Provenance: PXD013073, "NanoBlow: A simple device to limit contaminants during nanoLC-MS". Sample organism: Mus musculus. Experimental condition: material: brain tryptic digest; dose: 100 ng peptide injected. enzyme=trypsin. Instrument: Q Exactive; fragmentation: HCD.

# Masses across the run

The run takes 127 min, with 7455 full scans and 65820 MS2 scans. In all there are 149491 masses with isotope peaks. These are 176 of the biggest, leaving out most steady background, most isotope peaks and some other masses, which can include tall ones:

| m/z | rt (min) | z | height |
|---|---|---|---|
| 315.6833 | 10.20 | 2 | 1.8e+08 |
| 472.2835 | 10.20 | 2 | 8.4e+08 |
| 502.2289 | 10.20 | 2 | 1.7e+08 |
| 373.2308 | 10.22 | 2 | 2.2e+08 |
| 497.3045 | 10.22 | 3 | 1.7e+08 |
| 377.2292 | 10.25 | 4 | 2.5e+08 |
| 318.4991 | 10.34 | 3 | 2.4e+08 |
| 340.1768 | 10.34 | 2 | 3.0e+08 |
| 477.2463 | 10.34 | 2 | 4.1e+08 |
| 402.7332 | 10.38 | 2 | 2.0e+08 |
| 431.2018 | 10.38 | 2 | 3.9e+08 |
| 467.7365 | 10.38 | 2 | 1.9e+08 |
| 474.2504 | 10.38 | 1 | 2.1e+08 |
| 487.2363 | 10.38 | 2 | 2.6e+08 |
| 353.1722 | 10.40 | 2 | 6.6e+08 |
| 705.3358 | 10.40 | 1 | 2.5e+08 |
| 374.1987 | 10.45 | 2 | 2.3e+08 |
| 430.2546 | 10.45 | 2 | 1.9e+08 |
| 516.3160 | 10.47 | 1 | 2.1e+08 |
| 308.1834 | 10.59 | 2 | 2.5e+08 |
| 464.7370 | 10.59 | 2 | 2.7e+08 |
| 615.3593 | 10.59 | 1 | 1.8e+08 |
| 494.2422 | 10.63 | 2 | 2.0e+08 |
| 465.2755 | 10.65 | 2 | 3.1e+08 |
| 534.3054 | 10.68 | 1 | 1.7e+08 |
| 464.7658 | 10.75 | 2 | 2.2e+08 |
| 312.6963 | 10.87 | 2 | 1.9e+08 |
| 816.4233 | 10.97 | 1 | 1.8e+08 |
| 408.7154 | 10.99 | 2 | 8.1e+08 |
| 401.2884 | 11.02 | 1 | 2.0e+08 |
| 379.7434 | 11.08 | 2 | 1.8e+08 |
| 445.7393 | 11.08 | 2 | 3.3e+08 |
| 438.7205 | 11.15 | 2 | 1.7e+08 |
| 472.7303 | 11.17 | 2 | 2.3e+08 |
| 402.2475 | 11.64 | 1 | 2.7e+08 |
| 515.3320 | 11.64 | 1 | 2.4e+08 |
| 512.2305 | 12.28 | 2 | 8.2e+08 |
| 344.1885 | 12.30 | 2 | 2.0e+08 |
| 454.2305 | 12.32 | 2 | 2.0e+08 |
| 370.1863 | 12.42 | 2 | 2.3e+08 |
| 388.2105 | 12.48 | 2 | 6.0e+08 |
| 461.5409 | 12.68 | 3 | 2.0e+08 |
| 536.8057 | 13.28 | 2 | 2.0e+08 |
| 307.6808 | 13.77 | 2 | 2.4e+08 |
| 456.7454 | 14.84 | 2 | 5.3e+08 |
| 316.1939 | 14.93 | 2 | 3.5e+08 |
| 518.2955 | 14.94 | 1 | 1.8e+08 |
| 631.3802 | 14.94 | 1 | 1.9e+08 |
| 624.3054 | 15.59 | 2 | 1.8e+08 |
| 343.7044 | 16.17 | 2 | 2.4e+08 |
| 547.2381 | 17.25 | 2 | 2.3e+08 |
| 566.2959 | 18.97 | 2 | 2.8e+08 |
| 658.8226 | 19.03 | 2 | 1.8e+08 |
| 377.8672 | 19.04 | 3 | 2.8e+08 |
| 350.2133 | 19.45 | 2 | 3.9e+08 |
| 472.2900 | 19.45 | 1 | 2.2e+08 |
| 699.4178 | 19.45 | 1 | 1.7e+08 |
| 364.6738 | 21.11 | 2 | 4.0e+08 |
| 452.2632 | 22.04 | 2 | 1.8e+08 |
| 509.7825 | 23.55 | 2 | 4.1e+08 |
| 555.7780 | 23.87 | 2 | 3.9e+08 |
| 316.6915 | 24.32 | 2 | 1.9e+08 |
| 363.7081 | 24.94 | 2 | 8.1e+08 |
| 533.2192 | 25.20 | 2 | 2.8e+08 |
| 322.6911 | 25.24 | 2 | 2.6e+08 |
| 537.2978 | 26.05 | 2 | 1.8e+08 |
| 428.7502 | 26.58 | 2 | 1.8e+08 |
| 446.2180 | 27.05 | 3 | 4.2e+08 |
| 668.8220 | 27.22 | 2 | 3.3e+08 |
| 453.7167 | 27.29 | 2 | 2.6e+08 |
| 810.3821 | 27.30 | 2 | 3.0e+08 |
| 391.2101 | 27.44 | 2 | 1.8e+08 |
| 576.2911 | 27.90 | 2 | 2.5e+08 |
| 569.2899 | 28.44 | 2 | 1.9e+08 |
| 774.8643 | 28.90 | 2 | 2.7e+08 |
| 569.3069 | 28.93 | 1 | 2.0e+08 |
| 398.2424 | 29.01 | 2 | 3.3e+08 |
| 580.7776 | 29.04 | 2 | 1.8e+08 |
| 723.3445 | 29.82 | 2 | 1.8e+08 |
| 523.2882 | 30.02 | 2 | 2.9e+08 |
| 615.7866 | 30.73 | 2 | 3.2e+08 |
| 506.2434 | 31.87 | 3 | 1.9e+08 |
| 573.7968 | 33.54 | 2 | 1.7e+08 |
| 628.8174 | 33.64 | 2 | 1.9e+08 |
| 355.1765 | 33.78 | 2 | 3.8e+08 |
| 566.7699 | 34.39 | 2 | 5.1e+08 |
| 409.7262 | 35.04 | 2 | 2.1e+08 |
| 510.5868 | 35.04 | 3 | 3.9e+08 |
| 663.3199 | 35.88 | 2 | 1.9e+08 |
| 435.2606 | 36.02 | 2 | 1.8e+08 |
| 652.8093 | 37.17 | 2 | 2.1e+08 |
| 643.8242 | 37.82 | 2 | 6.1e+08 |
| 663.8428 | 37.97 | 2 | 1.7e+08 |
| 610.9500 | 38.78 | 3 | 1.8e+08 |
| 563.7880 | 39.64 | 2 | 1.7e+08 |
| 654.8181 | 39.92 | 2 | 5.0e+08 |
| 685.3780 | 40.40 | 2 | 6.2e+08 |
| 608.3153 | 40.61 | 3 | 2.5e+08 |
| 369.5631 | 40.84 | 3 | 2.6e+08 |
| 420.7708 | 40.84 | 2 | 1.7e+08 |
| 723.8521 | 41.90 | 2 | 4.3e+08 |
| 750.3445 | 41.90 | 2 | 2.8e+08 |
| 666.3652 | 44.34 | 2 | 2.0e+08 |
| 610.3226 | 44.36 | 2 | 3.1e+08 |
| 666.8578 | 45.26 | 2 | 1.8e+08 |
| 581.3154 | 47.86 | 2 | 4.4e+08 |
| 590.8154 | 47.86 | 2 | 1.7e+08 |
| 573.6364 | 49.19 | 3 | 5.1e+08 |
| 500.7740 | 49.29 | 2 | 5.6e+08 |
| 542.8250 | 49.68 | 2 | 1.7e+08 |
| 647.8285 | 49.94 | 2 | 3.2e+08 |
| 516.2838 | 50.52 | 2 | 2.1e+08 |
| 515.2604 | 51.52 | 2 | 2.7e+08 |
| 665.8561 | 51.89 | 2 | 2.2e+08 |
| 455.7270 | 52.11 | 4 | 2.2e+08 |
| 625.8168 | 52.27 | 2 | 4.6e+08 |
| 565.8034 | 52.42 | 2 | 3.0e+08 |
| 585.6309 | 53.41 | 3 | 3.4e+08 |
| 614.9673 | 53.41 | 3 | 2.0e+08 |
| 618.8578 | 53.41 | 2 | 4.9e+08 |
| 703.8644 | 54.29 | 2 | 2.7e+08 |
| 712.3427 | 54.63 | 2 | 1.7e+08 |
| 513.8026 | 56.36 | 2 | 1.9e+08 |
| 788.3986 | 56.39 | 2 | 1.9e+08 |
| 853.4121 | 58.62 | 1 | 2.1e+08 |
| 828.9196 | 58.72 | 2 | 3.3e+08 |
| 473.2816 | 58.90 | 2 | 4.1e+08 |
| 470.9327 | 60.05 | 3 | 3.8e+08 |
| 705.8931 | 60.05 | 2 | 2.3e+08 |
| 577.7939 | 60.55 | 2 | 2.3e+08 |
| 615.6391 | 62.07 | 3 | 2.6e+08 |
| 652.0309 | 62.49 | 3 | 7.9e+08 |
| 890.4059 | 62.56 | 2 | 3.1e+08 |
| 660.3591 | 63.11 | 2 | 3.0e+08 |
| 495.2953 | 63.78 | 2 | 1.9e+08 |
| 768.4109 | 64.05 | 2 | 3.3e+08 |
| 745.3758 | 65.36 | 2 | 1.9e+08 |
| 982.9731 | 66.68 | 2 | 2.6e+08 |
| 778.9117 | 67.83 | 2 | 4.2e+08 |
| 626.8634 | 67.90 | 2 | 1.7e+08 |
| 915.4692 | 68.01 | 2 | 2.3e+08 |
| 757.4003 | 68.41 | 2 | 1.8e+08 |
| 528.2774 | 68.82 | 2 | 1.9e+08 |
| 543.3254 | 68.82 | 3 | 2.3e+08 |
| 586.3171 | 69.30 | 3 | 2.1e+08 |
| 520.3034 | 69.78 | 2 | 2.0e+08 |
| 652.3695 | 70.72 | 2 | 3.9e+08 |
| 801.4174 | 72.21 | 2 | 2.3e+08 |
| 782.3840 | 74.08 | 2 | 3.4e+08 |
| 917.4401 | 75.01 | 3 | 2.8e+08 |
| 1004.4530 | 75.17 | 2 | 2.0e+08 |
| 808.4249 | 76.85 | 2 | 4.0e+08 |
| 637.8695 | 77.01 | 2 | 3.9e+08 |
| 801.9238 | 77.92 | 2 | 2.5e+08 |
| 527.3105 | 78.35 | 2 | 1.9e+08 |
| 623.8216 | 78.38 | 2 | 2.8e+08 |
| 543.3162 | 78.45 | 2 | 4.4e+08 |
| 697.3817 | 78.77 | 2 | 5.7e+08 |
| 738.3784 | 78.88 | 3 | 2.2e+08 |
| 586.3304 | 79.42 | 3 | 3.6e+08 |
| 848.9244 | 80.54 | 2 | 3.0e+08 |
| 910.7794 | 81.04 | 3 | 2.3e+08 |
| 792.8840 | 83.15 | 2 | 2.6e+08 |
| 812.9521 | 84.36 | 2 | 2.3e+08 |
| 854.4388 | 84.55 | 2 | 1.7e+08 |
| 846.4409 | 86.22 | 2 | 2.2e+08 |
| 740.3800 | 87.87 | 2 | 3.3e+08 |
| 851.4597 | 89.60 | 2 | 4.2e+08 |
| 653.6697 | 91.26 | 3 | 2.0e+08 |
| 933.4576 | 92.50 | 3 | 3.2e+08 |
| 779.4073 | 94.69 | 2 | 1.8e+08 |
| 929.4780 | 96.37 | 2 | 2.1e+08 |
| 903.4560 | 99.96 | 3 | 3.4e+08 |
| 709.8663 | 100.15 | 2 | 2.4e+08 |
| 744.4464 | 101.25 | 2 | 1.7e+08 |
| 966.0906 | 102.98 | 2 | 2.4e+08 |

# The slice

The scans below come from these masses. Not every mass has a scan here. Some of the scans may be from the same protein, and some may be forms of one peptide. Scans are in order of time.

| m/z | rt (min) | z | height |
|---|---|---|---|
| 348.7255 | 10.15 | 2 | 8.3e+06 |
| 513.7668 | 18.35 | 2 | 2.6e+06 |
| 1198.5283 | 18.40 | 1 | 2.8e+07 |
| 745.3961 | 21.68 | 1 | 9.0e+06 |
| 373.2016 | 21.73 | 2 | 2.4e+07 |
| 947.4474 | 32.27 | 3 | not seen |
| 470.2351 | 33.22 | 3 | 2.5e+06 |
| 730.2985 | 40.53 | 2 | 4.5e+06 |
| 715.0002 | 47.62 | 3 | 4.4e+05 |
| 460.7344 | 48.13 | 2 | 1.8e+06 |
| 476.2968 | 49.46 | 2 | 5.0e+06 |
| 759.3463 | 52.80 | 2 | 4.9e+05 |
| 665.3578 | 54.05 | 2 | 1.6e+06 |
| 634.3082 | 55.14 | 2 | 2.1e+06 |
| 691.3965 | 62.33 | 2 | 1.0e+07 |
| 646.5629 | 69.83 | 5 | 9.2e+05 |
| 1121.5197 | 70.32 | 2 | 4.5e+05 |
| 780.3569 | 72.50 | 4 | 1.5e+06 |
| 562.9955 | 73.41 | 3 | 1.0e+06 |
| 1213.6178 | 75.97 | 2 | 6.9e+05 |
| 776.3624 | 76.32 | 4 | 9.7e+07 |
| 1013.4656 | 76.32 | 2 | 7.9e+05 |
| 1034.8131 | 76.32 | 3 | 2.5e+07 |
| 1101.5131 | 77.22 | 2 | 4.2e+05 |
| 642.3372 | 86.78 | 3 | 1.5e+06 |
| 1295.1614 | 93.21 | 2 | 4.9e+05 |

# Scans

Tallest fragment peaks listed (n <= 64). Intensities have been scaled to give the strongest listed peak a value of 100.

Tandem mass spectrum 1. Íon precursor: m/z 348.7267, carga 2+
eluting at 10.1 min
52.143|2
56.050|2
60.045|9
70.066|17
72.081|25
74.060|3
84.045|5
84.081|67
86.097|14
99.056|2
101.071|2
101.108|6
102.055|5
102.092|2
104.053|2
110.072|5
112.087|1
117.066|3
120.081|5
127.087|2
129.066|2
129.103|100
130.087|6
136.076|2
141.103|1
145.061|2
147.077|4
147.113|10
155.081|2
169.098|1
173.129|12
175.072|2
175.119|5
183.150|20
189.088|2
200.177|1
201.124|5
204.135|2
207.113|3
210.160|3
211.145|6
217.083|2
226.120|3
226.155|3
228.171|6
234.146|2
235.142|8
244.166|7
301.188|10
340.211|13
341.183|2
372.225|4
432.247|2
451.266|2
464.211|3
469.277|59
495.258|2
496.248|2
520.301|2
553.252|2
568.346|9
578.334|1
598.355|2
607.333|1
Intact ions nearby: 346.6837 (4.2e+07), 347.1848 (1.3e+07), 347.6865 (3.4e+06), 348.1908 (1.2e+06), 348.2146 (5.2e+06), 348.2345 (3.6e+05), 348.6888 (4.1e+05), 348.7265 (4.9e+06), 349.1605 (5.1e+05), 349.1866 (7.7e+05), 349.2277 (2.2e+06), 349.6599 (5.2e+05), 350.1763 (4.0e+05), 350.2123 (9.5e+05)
Assignment: KVPAGPK [0.99]
Protein: Large ribosomal subunit protein uL30 (Rpl7, P14148)
Annotated peaks:
- y1-H2O, 129.103
- immonium K-NH3, 84.081
- y5, 469.277
- immonium V, 72.081
- immonium P, 70.066
- prec-NH3²⁺, 340.211
- y3, 301.188
- y1, 147.113
- y6, 568.346
- y5²⁺, 235.142
- y2, 244.166
- a1, 101.108
- b2, 228.171
- b2-NH3, 211.145
- y1-NH3, 130.087
- y4, 372.225
- b2-H2O, 210.160
- y2-H2O, 226.155
- internal PAG, 226.120
- a2, 200.177

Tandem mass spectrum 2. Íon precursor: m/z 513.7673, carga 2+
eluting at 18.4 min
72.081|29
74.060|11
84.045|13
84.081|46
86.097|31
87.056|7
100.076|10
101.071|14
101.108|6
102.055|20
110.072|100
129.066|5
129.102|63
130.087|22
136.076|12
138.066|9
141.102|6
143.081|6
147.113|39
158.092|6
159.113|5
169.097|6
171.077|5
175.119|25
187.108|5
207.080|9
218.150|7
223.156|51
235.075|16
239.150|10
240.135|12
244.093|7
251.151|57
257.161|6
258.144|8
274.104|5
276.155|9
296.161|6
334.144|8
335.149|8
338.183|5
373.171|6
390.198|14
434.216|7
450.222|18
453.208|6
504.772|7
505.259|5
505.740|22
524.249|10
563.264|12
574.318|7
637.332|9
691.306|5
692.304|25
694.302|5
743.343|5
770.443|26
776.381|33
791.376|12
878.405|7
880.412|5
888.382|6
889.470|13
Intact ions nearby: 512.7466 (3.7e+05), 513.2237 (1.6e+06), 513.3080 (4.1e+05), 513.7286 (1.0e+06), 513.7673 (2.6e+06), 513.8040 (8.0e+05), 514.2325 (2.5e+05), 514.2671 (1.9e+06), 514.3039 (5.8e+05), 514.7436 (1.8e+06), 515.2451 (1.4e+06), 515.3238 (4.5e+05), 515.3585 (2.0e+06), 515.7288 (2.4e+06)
Assignment: HLSDAINEK [0.99]
Protein: Mitochondrial inner membrane m-AAA protease component AFG3L2 (Afg3l2, Q8JZQ2)
Annotated peaks:
- immonium H, 110.072
- y1-H2O, 129.102
- b2, 251.151
- a2, 223.156
- immonium K-NH3, 84.081
- y1, 147.113
- y7, 776.381
- immonium L/I, 86.097
- y1-NH3, 130.087
- immonium E, 102.055
- y3, 390.198
- immonium E-H2O, 84.045
- y8, 889.470
- b5, 524.249
- b6, 637.332
- y2, 276.155
- y2-H2O, 258.144
- y5, 574.318
- immonium N, 87.056
- internal NE, 244.093
- y3-NH3, 373.171
- immonium K, 101.108
- b4, 453.208
- prec-NH3²⁺, 505.259
- internal SDA, 274.104
- b8, 880.412
- b3, 338.183

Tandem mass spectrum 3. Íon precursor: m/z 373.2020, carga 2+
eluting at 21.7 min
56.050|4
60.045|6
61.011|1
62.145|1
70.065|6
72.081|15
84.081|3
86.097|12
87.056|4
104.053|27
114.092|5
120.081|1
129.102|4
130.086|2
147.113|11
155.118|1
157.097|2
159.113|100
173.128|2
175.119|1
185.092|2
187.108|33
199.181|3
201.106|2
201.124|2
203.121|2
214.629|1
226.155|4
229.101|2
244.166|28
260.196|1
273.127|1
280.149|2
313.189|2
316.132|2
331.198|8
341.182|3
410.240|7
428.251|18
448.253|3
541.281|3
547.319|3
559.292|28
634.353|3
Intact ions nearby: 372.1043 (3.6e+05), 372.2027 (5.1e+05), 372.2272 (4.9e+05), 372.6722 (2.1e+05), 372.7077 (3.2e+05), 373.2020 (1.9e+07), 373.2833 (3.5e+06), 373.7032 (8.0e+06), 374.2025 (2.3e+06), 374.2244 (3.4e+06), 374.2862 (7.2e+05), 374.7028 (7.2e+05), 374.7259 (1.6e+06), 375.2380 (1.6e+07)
Assignment: SVMPSPK [0.99]
Protein: Tubulin beta-2A chain (Tubb2a, Q7TMM9) (or a close relative)
Annotated peaks:
- a2, 159.113
- b2, 187.108
- y2, 244.166
- y5, 559.292
- immonium M, 104.053
- y4, 428.251
- immonium V, 72.081
- y1, 147.113
- y3, 331.198
- y4-H2O, 410.240
- immonium P, 70.065
- a1, 60.045
- y1-H2O, 129.102
- y2-H2O, 226.155
- immonium K-NH3, 84.081
- y5-H2O, 541.281
- y5²⁺, 280.149
- internal PS, 185.092
- internal MPS, 316.132
- y1-NH3, 130.086
- internal MP, 229.101
- y3-H2O, 313.189
- internal MP-CO, 201.106
- internal PS-CO, 157.097
- y4²⁺, 214.629

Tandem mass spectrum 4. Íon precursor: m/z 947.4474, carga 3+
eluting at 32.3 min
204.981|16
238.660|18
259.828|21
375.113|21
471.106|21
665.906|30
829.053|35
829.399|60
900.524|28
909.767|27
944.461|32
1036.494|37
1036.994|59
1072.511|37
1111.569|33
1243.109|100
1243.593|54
Assignment: GGGPSPTSGAPSPSHHSSSGGSSGPAQAPALR [0.35]
Protein: SH3 and multiple ankyrin repeat domains protein 1 (Shank1, D3YZU1), if the peptide is right
Annotated peaks:
- y27²⁺, 1243.109
- y22²⁺ M+1, 1036.994
- y22²⁺, 1036.494
- y12, 1111.569
- y20²⁺, 944.461

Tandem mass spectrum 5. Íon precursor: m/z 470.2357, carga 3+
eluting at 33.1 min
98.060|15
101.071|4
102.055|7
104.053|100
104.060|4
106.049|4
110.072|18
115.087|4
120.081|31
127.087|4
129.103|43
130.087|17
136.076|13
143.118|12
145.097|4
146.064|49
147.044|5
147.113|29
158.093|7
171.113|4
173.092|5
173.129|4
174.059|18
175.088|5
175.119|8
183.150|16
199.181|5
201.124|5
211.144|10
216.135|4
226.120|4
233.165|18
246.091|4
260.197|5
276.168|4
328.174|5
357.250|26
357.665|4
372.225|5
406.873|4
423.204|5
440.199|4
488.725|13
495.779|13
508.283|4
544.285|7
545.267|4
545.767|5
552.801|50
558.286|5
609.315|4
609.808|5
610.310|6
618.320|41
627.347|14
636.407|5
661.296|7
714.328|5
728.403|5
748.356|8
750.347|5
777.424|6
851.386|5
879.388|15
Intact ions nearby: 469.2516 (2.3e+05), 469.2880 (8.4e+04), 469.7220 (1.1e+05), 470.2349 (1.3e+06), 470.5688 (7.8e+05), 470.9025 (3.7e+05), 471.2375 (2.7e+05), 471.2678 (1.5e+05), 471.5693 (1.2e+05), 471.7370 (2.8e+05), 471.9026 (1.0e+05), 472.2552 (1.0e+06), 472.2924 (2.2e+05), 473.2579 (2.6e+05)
Assignment: (ac)-MMNGRPGHEPLK [0.99]
Protein: NADH dehydrogenase [ubiquinone] 1 subunit C2 (Ndufc2, Q9CQ54)
Annotated peaks:
- immonium M, 104.053
- y10²⁺, 552.801
- a1, 146.064
- y1-H2O, 129.103
- y11²⁺, 618.320
- y1, 147.113
- y3, 357.250
- b1, 174.059
- immonium H, 110.072
- y1-NH3, 130.087
- internal PL-CO, 183.150
- y9²⁺, 495.779
- internal PL, 211.144
- immonium E, 102.055
- y10-NH3²⁺, 544.285
- y7, 777.424
- y11-NH3²⁺ M+1, 610.310
- internal NGR, 328.174
- y2, 260.197
- y11-NH3²⁺, 609.808
- y11-H2O²⁺, 609.315
- internal MN, 246.091

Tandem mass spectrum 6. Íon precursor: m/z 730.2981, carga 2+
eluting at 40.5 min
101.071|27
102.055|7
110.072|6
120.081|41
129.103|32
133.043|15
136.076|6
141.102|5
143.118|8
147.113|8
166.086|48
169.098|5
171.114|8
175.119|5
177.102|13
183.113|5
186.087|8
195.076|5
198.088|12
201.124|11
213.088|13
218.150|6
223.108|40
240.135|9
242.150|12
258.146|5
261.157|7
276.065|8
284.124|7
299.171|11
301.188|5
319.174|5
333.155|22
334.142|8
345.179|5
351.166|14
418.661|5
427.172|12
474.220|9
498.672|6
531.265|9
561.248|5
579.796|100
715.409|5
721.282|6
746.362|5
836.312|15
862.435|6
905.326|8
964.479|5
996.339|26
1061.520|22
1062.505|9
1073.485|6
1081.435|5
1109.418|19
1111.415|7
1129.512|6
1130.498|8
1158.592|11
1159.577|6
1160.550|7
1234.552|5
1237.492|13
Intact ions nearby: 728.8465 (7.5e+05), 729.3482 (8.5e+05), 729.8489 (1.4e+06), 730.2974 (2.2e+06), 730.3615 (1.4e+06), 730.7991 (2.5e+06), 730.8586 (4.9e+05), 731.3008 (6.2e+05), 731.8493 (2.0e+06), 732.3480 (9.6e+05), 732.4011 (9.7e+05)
Assignment: KESESC(cam)DC(cam)LQGF [0.99]
Protein: Tubulin beta-2A chain (Tubb2a, Q7TMM9) (or a close relative)
Annotated peaks:
- y1, 166.086
- immonium F, 120.081
- y2, 223.108
- immonium Q, 101.071
- b8, 996.339
- y3-H2O, 333.155
- b9, 1109.418
- immonium C(cam), 133.043
- b7, 836.312
- y3, 351.166
- b10, 1237.492
- internal LQG, 299.171
- b2-H2O, 240.135
- b4, 474.220
- y3-NH3, 334.142
- immonium E, 102.055
- b8²⁺, 498.672
- b6, 721.282
- b7²⁺, 418.661
- b3, 345.179
- b2, 258.146
- b5, 561.248
- a9, 1081.435

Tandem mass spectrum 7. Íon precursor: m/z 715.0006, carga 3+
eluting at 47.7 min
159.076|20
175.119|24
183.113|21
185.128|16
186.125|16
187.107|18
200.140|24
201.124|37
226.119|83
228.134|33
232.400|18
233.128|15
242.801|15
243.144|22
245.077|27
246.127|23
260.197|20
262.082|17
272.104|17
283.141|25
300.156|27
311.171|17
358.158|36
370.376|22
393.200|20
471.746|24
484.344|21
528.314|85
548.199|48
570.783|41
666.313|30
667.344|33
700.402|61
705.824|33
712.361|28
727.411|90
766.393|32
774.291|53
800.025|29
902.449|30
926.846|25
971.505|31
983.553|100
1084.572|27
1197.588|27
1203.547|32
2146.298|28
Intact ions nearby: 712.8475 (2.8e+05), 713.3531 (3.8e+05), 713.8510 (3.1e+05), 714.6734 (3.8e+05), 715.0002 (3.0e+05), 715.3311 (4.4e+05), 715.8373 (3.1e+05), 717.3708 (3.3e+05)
Assignment: C(cam)LNC(cam)PEPQC(cam)PSVATPGQVK picked at isotope +1 [0.85]
Protein: E3 ubiquitin-protein ligase RNF14 (Rnf14, Q9JI90)
Annotated peaks:
- y10, 983.553
- y5, 528.314
- y7, 700.402
- b6, 774.291
- b4, 548.199
- internal PGQ, 283.141
- a2, 246.127

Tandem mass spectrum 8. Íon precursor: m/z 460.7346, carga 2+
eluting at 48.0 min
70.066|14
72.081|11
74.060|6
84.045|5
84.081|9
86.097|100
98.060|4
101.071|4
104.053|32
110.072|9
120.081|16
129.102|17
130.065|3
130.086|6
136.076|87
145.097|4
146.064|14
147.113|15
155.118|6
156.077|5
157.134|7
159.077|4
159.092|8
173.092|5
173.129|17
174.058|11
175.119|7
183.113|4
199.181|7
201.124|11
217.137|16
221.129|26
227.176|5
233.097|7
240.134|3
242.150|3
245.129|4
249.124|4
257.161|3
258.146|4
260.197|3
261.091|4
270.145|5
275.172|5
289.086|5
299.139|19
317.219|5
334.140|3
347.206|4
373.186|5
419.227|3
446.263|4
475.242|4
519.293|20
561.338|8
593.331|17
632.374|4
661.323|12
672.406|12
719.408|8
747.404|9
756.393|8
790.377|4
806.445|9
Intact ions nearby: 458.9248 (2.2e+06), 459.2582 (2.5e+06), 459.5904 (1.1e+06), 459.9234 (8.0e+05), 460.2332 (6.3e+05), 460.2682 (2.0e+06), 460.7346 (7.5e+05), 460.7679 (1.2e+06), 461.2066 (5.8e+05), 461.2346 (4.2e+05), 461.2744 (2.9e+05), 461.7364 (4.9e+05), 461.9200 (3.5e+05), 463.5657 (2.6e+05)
Assignment: YYFEGIK picked at isotope +1 [0.90]; alternatively (ac)-MDATLTAR [0.05]
Different peptides fit this precursor.
Protein: Activator of 90 kDa heat shock protein ATPase homolog 1 (Ahsa1, Q8BK64)
Annotated peaks, taking the likeliest candidate:
- immonium L/I, 86.097
- immonium Y, 136.076
- a2, 299.139
- y1-H2O, 129.102
- y5, 593.331
- immonium F, 120.081
- y1, 147.113
- immonium K-NH3, 84.081
- y6, 756.393
- y1-NH3, 130.086
- immonium E-H2O, 84.045
- y3, 317.219
- y4, 446.263
- internal FEG, 334.140
- y2, 260.197
Further peaks fit a co-eluting peptide: LSSLPFQK, 2+, precursor 460.27. Ions: b2 201.124, y2 275.172, y4 519.293, y5 632.374, y6 719.408, y7 806.445

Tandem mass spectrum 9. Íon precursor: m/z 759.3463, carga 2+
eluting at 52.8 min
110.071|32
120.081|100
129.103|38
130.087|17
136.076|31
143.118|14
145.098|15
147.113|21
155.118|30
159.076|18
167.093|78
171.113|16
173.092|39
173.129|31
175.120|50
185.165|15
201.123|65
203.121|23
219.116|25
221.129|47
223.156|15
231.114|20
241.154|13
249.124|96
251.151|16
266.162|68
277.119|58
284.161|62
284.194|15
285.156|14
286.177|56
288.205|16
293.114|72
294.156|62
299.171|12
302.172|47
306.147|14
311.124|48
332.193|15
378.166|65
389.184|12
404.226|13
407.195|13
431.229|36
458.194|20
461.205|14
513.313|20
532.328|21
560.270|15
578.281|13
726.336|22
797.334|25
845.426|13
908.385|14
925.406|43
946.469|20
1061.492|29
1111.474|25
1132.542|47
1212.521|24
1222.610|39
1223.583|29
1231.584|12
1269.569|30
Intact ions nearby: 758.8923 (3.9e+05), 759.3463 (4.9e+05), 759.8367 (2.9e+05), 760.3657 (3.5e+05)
Assignment: TGFTWQDDYTQR [0.99]
Protein: Receptor-type tyrosine-protein phosphatase N2 (Ptprn2, P80560)
Annotated peaks:
- immonium F, 120.081
- y1, 175.120
- y7, 925.406
- immonium Y, 136.076
- y6, 797.334
- y8, 1111.474
- y9, 1212.521
- b2, 159.076
- b3, 306.147
- y7-NH3, 908.385
- y3, 404.226
- b4, 407.195
- b4-H2O, 389.184

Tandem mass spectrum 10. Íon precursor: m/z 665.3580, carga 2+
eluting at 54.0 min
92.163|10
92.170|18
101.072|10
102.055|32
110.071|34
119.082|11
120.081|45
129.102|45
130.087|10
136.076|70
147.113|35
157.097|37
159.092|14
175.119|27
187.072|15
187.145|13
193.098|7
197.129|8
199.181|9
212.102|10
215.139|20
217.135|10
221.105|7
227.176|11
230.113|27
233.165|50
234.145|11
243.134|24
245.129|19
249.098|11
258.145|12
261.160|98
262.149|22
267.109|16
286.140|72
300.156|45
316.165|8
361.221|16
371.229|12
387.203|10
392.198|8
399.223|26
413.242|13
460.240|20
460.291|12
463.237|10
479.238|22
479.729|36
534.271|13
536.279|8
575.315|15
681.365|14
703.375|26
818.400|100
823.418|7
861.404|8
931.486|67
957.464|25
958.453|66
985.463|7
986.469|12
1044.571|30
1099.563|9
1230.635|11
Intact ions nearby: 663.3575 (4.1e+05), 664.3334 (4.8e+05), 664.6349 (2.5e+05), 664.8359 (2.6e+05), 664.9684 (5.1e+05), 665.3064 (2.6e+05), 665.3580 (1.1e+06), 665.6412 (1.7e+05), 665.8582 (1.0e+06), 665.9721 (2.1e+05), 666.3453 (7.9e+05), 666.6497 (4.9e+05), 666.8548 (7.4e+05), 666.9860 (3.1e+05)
Assignment: VGELLDQDVVSR [0.99]
Protein: ADP-ribosylhydrolase ARH3 (Adprs, Q8CG72)
Annotated peaks:
- y7, 818.400
- b3, 286.140
- y8, 931.486
- internal GEL, 300.156
- a2, 129.102
- b2, 157.097
- immonium E, 102.055
- y9, 1044.571
- y1, 175.119
- b4, 399.223
- y6, 703.375
- y2, 262.149
- y3, 361.221
- y5, 575.315
- internal GELL, 413.242
- a4, 371.229
- y4, 460.291
- a3, 258.145
- y11, 1230.635
- immonium Q, 101.072

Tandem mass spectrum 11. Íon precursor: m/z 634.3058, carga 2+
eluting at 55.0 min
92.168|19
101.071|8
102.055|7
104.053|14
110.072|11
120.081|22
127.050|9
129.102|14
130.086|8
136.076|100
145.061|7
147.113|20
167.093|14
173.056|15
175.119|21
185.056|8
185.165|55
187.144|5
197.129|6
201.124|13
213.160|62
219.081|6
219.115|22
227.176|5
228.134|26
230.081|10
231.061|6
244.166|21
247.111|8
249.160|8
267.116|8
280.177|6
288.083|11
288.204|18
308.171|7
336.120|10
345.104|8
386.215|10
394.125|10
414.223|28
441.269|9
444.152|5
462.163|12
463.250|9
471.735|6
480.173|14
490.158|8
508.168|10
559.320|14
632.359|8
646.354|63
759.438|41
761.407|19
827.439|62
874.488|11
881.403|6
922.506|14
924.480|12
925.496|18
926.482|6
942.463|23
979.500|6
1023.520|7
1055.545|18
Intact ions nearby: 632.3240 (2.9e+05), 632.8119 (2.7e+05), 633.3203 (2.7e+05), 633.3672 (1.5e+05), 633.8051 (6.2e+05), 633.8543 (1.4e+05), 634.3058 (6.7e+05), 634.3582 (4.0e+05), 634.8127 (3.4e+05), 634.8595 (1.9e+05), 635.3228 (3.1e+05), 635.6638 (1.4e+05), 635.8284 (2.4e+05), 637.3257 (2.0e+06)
Assignment: DDYLETLSSPK [0.99]
Protein: SH3-containing GRB2-like protein 3-interacting protein 1 (Sgip1, Q8VD37)
Annotated peaks:
- immonium Y, 136.076
- y2, 244.166
- y1, 147.113
- y7, 761.407
- y1-H2O, 129.102
- y8, 874.488
- b3, 394.125
- y1-NH3, 130.086
- y6, 632.359
- immonium E, 102.055
- y6-NH3²⁺, 308.171
- b2, 231.061

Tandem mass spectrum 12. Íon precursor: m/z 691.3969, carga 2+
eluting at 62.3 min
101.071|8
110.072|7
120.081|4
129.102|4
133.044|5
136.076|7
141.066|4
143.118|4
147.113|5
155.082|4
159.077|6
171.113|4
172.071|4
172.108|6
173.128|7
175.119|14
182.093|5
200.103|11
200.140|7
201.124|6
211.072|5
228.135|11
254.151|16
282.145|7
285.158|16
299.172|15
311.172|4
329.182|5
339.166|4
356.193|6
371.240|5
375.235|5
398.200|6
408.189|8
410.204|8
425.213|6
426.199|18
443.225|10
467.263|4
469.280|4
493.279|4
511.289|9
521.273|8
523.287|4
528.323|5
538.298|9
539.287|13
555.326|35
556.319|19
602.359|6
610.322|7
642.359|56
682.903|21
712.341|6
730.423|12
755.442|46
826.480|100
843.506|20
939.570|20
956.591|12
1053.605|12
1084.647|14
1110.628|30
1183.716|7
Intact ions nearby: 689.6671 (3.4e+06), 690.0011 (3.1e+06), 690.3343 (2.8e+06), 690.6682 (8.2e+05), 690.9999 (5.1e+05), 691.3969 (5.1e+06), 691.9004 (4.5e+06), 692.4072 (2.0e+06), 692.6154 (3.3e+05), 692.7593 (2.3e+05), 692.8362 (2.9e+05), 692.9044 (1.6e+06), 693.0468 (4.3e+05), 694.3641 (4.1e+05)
Assignment: ASIGNIALSPSPVR [0.99]
Protein: SH3-containing GRB2-like protein 3-interacting protein 1 (Sgip1, Q8VD37)
Annotated peaks:
- y8, 826.480
- y6, 642.359
- y7, 755.442
- y5, 555.326
- y11, 1110.628
- y9, 939.570
- b5-NH3, 426.199
- internal IGN, 285.158
- b3-H2O, 254.151
- y1, 175.119
- b6-NH3, 539.287
- y10, 1053.605
- internal NI, 228.135
- b5, 443.225
- b6-H2O, 538.298
- internal NI-CO, 200.140
- internal SI-CO, 173.128
- internal PSP, 282.145
- b7-NH3, 610.322
- internal SI, 201.124
- internal GNIA, 356.193
- b2, 159.077
- b5-H2O, 425.213
- b4, 329.182
- y3, 371.240
- internal GN, 172.071
- b4-H2O, 311.172
- internal IG, 171.113
- b2-H2O, 141.066
- internal IG-CO, 143.118
Further peaks fit a co-eluting peptide: QAVQILQQVTVR, 2+, precursor 691.91. Ions: b2 200.103, b3 299.172, y3 375.235, y5 602.359, y6 730.423, y7 843.506, y8 956.591, y9 1084.647, y10 1183.716

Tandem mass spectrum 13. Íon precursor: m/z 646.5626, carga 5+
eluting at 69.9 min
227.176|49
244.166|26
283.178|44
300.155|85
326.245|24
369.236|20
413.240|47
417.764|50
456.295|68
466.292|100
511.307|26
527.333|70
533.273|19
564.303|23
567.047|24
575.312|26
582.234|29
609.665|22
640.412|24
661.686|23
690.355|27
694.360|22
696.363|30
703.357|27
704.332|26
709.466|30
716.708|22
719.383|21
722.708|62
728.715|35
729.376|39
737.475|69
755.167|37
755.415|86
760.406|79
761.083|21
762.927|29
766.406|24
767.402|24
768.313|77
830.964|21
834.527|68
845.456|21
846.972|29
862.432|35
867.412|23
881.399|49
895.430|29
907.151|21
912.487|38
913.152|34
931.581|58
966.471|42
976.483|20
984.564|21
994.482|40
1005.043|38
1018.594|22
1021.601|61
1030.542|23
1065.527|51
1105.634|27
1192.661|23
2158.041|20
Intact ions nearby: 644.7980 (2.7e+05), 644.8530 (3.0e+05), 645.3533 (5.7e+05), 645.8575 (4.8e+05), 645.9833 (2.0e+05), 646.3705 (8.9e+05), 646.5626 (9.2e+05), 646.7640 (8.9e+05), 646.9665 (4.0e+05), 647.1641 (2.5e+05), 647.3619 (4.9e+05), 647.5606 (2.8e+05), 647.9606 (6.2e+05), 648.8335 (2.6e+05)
Assignment: LPPGKPGVGDVSRPFSPPIHSSSPPPIAPLAR picked at isotope +1 [0.90]
Protein: SH3-containing GRB2-like protein 3-interacting protein 1 (Sgip1, Q8VD37)
Annotated peaks:
- y9²⁺, 466.292
- y5, 527.333
- y7, 737.475
- y4, 456.295
- y8, 834.527
- y9, 931.581
- y8²⁺, 417.764
- internal PGK, 283.178
- y27³⁺, 912.487
- y11, 1105.634
- y17³⁺, 575.312
- y6, 640.412
- b23³⁺, 766.406
- y12, 1192.661
- y10, 1018.594
- y7²⁺, 369.236

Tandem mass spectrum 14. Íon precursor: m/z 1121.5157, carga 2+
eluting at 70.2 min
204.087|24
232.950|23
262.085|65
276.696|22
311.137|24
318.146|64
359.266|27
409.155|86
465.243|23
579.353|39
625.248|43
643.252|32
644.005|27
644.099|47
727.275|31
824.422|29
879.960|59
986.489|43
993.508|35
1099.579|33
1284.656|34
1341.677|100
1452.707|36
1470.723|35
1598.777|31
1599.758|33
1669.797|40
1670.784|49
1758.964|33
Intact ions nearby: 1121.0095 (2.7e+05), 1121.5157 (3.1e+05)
Assignment: TC(cam)FYAEQGGQIYDEGYLVK picked at isotope +1 [0.75]; alternatively TC(cam)FYAEQ(deam)GGQIYDEGYLVK [0.15]
A deamidated peptide is hard to tell from a heavier isotope of the unmodified one.
Protein: Alanine--tRNA ligase, cytoplasmic (Aars1, Q8BGQ7)
Annotated peaks, taking the likeliest candidate:
- y12, 1341.677
- b3, 409.155
- b2, 262.085
- y8, 986.489
- b5-H2O, 625.248
- y15, 1669.797
- y5, 579.353
- y13-NH3, 1452.707
- y11, 1284.656
- y9, 1099.579
- b5, 643.252
- y14, 1598.777
- y3, 359.266

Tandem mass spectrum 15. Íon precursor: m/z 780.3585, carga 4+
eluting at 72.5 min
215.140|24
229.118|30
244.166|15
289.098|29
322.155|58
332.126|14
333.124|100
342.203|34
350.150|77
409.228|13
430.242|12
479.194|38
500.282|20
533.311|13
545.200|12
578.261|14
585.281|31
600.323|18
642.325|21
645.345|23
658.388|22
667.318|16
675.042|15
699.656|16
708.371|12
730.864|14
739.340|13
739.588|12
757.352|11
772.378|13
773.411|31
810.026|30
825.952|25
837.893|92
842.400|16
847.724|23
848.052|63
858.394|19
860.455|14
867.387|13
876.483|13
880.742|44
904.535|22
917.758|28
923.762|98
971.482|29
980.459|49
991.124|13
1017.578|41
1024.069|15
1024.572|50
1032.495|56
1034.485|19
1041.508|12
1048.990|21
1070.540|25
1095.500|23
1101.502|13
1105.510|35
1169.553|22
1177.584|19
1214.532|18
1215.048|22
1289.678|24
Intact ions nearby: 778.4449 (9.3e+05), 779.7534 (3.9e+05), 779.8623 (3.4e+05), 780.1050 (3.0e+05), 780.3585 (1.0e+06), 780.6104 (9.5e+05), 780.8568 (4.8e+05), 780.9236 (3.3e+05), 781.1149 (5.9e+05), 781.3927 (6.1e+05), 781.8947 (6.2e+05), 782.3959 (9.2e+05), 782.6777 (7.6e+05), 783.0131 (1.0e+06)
Assignment: FW(ox)EVISDEHGIDPTGSYHGDSDLQLER [0.90]
Protein: Tubulin beta-2A chain (Tubb2a, Q7TMM9) (or a close relative)
Annotated peaks:
- y25³⁺, 923.762
- y15²⁺, 837.893
- b2, 350.150
- y23³⁺ M+1, 848.052
- a2, 322.155
- y9, 1032.495
- y18²⁺, 980.459
- y24³⁺, 880.742
- b3, 479.194
- internal EVI, 342.203
- y10²⁺, 585.281
- y6, 773.411
- y22³⁺, 810.026
- internal EV, 229.118
- y23³⁺, 847.724
- y5, 658.388
- y10, 1169.553
- y19²⁺, 1048.990
- y22²⁺, 1214.532
- y19³⁺, 699.656
- internal W(ox)E, 332.126
- b4, 578.261
- y7, 860.455
- y26³⁺, 991.124

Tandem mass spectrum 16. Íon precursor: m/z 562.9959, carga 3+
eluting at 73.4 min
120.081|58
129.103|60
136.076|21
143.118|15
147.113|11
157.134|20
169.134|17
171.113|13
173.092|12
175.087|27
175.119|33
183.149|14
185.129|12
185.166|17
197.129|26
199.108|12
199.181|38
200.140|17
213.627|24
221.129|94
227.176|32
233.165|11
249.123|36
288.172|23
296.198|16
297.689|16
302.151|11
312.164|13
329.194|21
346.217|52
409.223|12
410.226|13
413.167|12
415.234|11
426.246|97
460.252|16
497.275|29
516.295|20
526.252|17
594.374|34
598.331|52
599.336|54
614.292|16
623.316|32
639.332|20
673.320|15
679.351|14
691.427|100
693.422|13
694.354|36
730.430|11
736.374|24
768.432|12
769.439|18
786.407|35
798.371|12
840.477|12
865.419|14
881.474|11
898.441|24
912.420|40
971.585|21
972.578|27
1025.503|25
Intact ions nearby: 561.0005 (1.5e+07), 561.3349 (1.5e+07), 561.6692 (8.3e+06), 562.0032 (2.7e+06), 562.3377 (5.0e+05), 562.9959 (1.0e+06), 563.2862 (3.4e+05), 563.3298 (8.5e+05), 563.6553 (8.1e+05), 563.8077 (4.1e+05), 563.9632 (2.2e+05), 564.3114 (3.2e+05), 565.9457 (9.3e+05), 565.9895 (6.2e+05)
Assignment: LPEDAIFPLPPPRPK [0.90]
Protein: ADP-ribosylation factor-binding protein GGA1 (Gga1, Q8R0H9)
Annotated peaks:
- y6, 691.427
- y1-H2O, 129.103
- immonium F, 120.081
- y6²⁺, 346.217
- b7, 786.407
- y5, 594.374
- b6, 639.332
- b5, 526.252
- y5²⁺, 297.689
- internal PEDAIF, 673.320
- a2, 183.149
- internal PEDA, 413.167
- y1, 147.113

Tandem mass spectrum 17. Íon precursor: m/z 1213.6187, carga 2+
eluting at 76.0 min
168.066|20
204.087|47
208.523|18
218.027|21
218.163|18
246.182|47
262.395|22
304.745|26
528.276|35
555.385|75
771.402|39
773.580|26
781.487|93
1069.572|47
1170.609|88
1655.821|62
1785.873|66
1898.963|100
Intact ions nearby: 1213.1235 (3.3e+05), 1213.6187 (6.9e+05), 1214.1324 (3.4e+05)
Assignment: GGSVQVLEDQ(deam)ELTC(cam)QPEPLVVK [0.60]; alternatively GGSVQVLEDQELTC(cam)QPEPLVVK picked at isotope +1 [0.10]
A deamidated peptide is hard to tell from a heavier isotope of the unmodified one.
Protein: Selenium-binding protein 2 (Selenbp2, Q63836) (or a close relative), if the peptide is right
Annotated peaks, taking the likeliest candidate:
- y16, 1898.963
- y7, 781.487
- y10, 1170.609
- y5, 555.385
- y15, 1785.873
- y2, 246.182
- y9, 1069.572
- y13²⁺, 771.402
- b6, 528.276

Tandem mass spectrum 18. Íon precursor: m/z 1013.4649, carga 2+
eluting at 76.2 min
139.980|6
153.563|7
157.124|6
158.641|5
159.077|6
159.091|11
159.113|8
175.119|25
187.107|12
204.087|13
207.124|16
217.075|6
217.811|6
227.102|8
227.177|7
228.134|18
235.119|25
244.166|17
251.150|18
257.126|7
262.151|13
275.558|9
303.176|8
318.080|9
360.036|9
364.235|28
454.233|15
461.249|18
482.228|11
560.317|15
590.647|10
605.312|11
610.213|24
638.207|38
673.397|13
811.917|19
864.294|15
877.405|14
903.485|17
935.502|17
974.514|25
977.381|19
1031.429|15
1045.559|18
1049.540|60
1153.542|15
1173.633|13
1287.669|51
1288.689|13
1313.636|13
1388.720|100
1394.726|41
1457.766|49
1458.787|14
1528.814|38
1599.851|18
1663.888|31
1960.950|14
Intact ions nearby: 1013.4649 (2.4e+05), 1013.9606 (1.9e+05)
Assignment: C(pyrocam)MEPHPEIPSTFNSLQR [0.40]
Protein: ADP-ribosylhydrolase ARH3 (Adprs, Q8CG72), if the peptide is right
Annotated peaks:
- y12, 1388.720
- y9, 1049.540
- b5, 638.207
- y1, 175.119
- a5, 610.213
- y14²⁺, 811.917
- b8, 977.381
- b7, 864.294
- y2, 303.176

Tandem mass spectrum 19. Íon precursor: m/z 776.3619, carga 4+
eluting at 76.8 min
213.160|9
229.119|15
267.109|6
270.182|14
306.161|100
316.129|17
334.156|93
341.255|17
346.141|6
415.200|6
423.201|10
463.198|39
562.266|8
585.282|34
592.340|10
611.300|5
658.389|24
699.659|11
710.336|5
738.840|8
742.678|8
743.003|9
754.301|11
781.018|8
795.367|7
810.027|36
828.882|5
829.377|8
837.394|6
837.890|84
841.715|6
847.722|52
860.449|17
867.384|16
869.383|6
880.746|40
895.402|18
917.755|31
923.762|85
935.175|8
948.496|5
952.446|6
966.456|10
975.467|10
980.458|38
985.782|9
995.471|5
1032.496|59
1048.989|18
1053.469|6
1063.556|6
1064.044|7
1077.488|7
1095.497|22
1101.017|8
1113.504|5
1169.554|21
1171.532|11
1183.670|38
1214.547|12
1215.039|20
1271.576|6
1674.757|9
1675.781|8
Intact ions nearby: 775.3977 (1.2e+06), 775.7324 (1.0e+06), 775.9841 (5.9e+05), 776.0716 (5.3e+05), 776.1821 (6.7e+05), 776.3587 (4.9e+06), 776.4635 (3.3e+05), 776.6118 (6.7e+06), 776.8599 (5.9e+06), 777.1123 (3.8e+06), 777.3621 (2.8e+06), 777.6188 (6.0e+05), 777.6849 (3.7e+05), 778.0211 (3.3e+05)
Relative to scan 15, the neutral mass is about 15.99 Da lighter. Recurring here: scan 15's y18²⁺, y19²⁺, y19³⁺, y22²⁺, y22³⁺, y23³⁺, y24³⁺ and y25³⁺. Moved by the same mass, divided by the ion's charge: scan 15's b2 to 334.156, b3 to 463.198, b4 to 562.266, y26³⁺ to 985.782.
Assignment: FWEVISDEHGIDPTGSYHGDSDLQLER [0.99]
Protein: Tubulin beta-2A chain (Tubb2a, Q7TMM9) (or a close relative)
Annotated peaks:
- a2, 306.161
- b2, 334.156
- y25³⁺, 923.762
- y15²⁺, 837.890
- y9, 1032.496
- y23³⁺, 847.722
- y24³⁺, 880.746
- b3, 463.198
- y18²⁺, 980.458
- y22³⁺, 810.027
- y10²⁺, 585.282
- y5, 658.389
- y10, 1169.554
- y22²⁺ M+1, 1215.039
- y16²⁺, 895.402
- y19²⁺, 1048.989
- y7, 860.449
- internal WE, 316.129
- internal EV, 229.119
- y22²⁺, 1214.547
- y19³⁺, 699.659
- y8, 975.467
- internal HGID, 423.201
- y26³⁺, 985.782
- internal VI, 213.160
- y15-NH3²⁺, 829.377
- b4, 562.266
- y21³⁺, 781.018
- y13²⁺, 738.840
- y20³⁺, 742.678
- internal EH, 267.109
- internal WEV, 415.200
- y15-H2O²⁺, 828.882
- y12²⁺, 710.336
- y20²⁺, 1113.504

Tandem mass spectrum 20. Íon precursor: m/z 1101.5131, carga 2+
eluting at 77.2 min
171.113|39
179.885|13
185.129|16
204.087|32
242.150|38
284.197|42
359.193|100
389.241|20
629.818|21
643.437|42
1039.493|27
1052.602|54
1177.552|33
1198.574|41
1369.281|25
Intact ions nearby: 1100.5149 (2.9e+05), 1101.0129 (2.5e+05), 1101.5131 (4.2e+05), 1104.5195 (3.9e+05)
Assignment: GILQGC(cam)NQMC(cam)AGYLFQPDK picked at isotope +2 [0.50]
Protein: Glutamate decarboxylase 1 (Gad1, P48318), if the peptide is right
Annotated peaks:
- y3, 359.193
- b3, 284.197
- y10, 1198.574
- b2, 171.113
- internal LQ, 242.150

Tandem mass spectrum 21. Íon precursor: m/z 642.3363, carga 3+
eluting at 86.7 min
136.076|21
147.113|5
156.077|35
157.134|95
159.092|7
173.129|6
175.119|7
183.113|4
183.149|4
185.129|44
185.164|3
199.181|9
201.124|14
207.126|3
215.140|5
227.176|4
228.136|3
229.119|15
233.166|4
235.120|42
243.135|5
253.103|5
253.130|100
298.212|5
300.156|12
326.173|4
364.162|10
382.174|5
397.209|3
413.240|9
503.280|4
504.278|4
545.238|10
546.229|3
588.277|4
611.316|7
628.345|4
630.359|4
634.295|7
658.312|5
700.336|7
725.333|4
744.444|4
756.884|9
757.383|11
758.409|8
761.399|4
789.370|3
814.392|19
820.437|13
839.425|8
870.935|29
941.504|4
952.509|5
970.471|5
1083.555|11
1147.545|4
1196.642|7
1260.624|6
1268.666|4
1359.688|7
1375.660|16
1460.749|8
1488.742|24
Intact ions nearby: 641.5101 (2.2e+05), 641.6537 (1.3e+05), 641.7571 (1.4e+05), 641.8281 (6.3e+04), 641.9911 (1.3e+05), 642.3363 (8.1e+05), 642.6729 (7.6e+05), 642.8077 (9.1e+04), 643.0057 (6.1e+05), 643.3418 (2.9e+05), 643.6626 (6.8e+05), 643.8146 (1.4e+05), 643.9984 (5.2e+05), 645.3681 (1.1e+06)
Assignment: AILDIERPDLMIYEPH [0.99]
Protein: Dematin (Dmtn, Q9WV69)
Annotated peaks:
- y2, 253.130
- a2, 157.134
- b2, 185.129
- y2-H2O, 235.120
- y1, 156.077
- y14²⁺, 870.935
- immonium Y, 136.076
- y13²⁺, 814.392
- internal LD, 229.119
- internal LD-CO, 201.124
- y12²⁺ M+1, 757.383
- y3-H2O, 364.162
- y4, 545.238
- y12²⁺, 756.884
- b4, 413.240
- internal IL-CO, 199.181
- y11²⁺, 700.336
- internal IE, 243.135
- internal IE-CO, 215.140
- y5, 658.312
- y3, 382.174
- b3, 298.212
- internal PDL, 326.173
- b9-H2O²⁺, 503.280
- internal IL, 227.176
- y6, 789.370

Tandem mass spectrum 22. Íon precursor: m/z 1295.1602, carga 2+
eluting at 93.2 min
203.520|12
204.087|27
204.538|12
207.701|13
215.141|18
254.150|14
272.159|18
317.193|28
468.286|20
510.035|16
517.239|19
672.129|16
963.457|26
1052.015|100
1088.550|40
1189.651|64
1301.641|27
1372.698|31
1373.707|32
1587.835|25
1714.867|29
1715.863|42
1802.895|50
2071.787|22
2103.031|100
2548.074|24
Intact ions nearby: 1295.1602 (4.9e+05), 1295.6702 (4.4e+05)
Assignment: LASLTPGFSGADVANVC(cam)NEAALIAAR picked at isotope +1 [0.90]
Protein: Mitochondrial inner membrane m-AAA protease component AFG3L2 (Afg3l2, Q8JZQ2)
Annotated peaks:
- y21, 2103.031
- y21²⁺, 1052.015
- y17 M+1, 1715.863
- y10, 1088.550
- y13 M+1, 1373.707
- y13, 1372.698
- y17, 1714.867
- y3, 317.193
- b5-H2O, 468.286
- internal PGFSGA, 517.239
- internal LT, 215.141
- b3, 272.159
- b3-H2O, 254.150

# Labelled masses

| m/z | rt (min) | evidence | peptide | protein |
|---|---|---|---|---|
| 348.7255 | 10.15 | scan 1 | KVPAGPK | Rpl7 |
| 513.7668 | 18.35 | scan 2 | HLSDAINEK | Afg3l2 |
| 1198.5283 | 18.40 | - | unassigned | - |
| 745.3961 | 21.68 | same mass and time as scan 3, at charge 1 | SVMPSPK | Tubb2a (or a close relative) |
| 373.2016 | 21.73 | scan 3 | SVMPSPK | Tubb2a (or a close relative) |
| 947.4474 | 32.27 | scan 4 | GGGPSPTSGAPSPSHHSSSGGSSGPAQAPALR (only a guess) | Shank1, if the peptide is right |
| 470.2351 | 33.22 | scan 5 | (ac)-MMNGRPGHEPLK | Ndufc2 |
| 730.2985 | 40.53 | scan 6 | KESESC(cam)DC(cam)LQGF | Tubb2a (or a close relative) |
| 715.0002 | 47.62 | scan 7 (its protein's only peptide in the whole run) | C(cam)LNC(cam)PEPQC(cam)PSVATPGQVK picked at isotope +1 | Rnf14 (rests on one peptide) |
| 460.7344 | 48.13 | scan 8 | YYFEGIK picked at isotope +1 | Ahsa1 |
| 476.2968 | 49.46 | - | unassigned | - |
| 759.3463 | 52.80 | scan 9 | TGFTWQDDYTQR | Ptprn2 |
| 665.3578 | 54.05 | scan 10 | VGELLDQDVVSR | Adprs |
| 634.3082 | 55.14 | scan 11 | DDYLETLSSPK | Sgip1 |
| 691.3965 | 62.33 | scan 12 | ASIGNIALSPSPVR | Sgip1 |
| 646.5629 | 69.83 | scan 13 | LPPGKPGVGDVSRPFSPPIHSSSPPPIAPLAR picked at isotope +1 | Sgip1 |
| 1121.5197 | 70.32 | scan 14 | TC(cam)FYAEQGGQIYDEGYLVK picked at isotope +1 (uncertain) | Aars1 |
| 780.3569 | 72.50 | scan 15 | FW(ox)EVISDEHGIDPTGSYHGDSDLQLER | Tubb2a (or a close relative) |
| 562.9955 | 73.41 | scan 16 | LPEDAIFPLPPPRPK | Gga1 |
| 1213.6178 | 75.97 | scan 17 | GGSVQVLEDQ(deam)ELTC(cam)QPEPLVVK (uncertain) | Selenbp2 (or a close relative), if the peptide is right |
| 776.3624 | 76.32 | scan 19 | FWEVISDEHGIDPTGSYHGDSDLQLER | Tubb2a (or a close relative) |
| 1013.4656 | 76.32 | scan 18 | C(pyrocam)MEPHPEIPSTFNSLQR (only a guess) | Adprs, if the peptide is right |
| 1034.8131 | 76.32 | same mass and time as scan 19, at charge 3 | FWEVISDEHGIDPTGSYHGDSDLQLER | Tubb2a (or a close relative) |
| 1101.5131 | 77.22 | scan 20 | GILQGC(cam)NQMC(cam)AGYLFQPDK picked at isotope +2 (uncertain) | Gad1, if the peptide is right |
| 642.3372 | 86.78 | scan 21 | AILDIERPDLMIYEPH | Dmtn |
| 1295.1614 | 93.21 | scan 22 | LASLTPGFSGADVANVC(cam)NEAALIAAR picked at isotope +1 | Afg3l2 |

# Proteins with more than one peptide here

- Scans 2 and 22: 2 peptides of Mitochondrial inner membrane m-AAA protease component AFG3L2 (Afg3l2, Q8JZQ2). These scans cover residues 508-542 of its 802 residues.
- Scans 3, 6, 15 and 19: 3 peptides of Tubulin beta-2A chain (Tubb2a, Q7TMM9). These scans cover residues 20-46, 122-133 and 168-174 of its 445 residues. Each could also come from a close relative.
- Scans 11, 12 and 13: 3 peptides of SH3-containing GRB2-like protein 3-interacting protein 1 (Sgip1, Q8VD37). These scans cover residues 141-154, 390-400 and 469-500 of its 806 residues.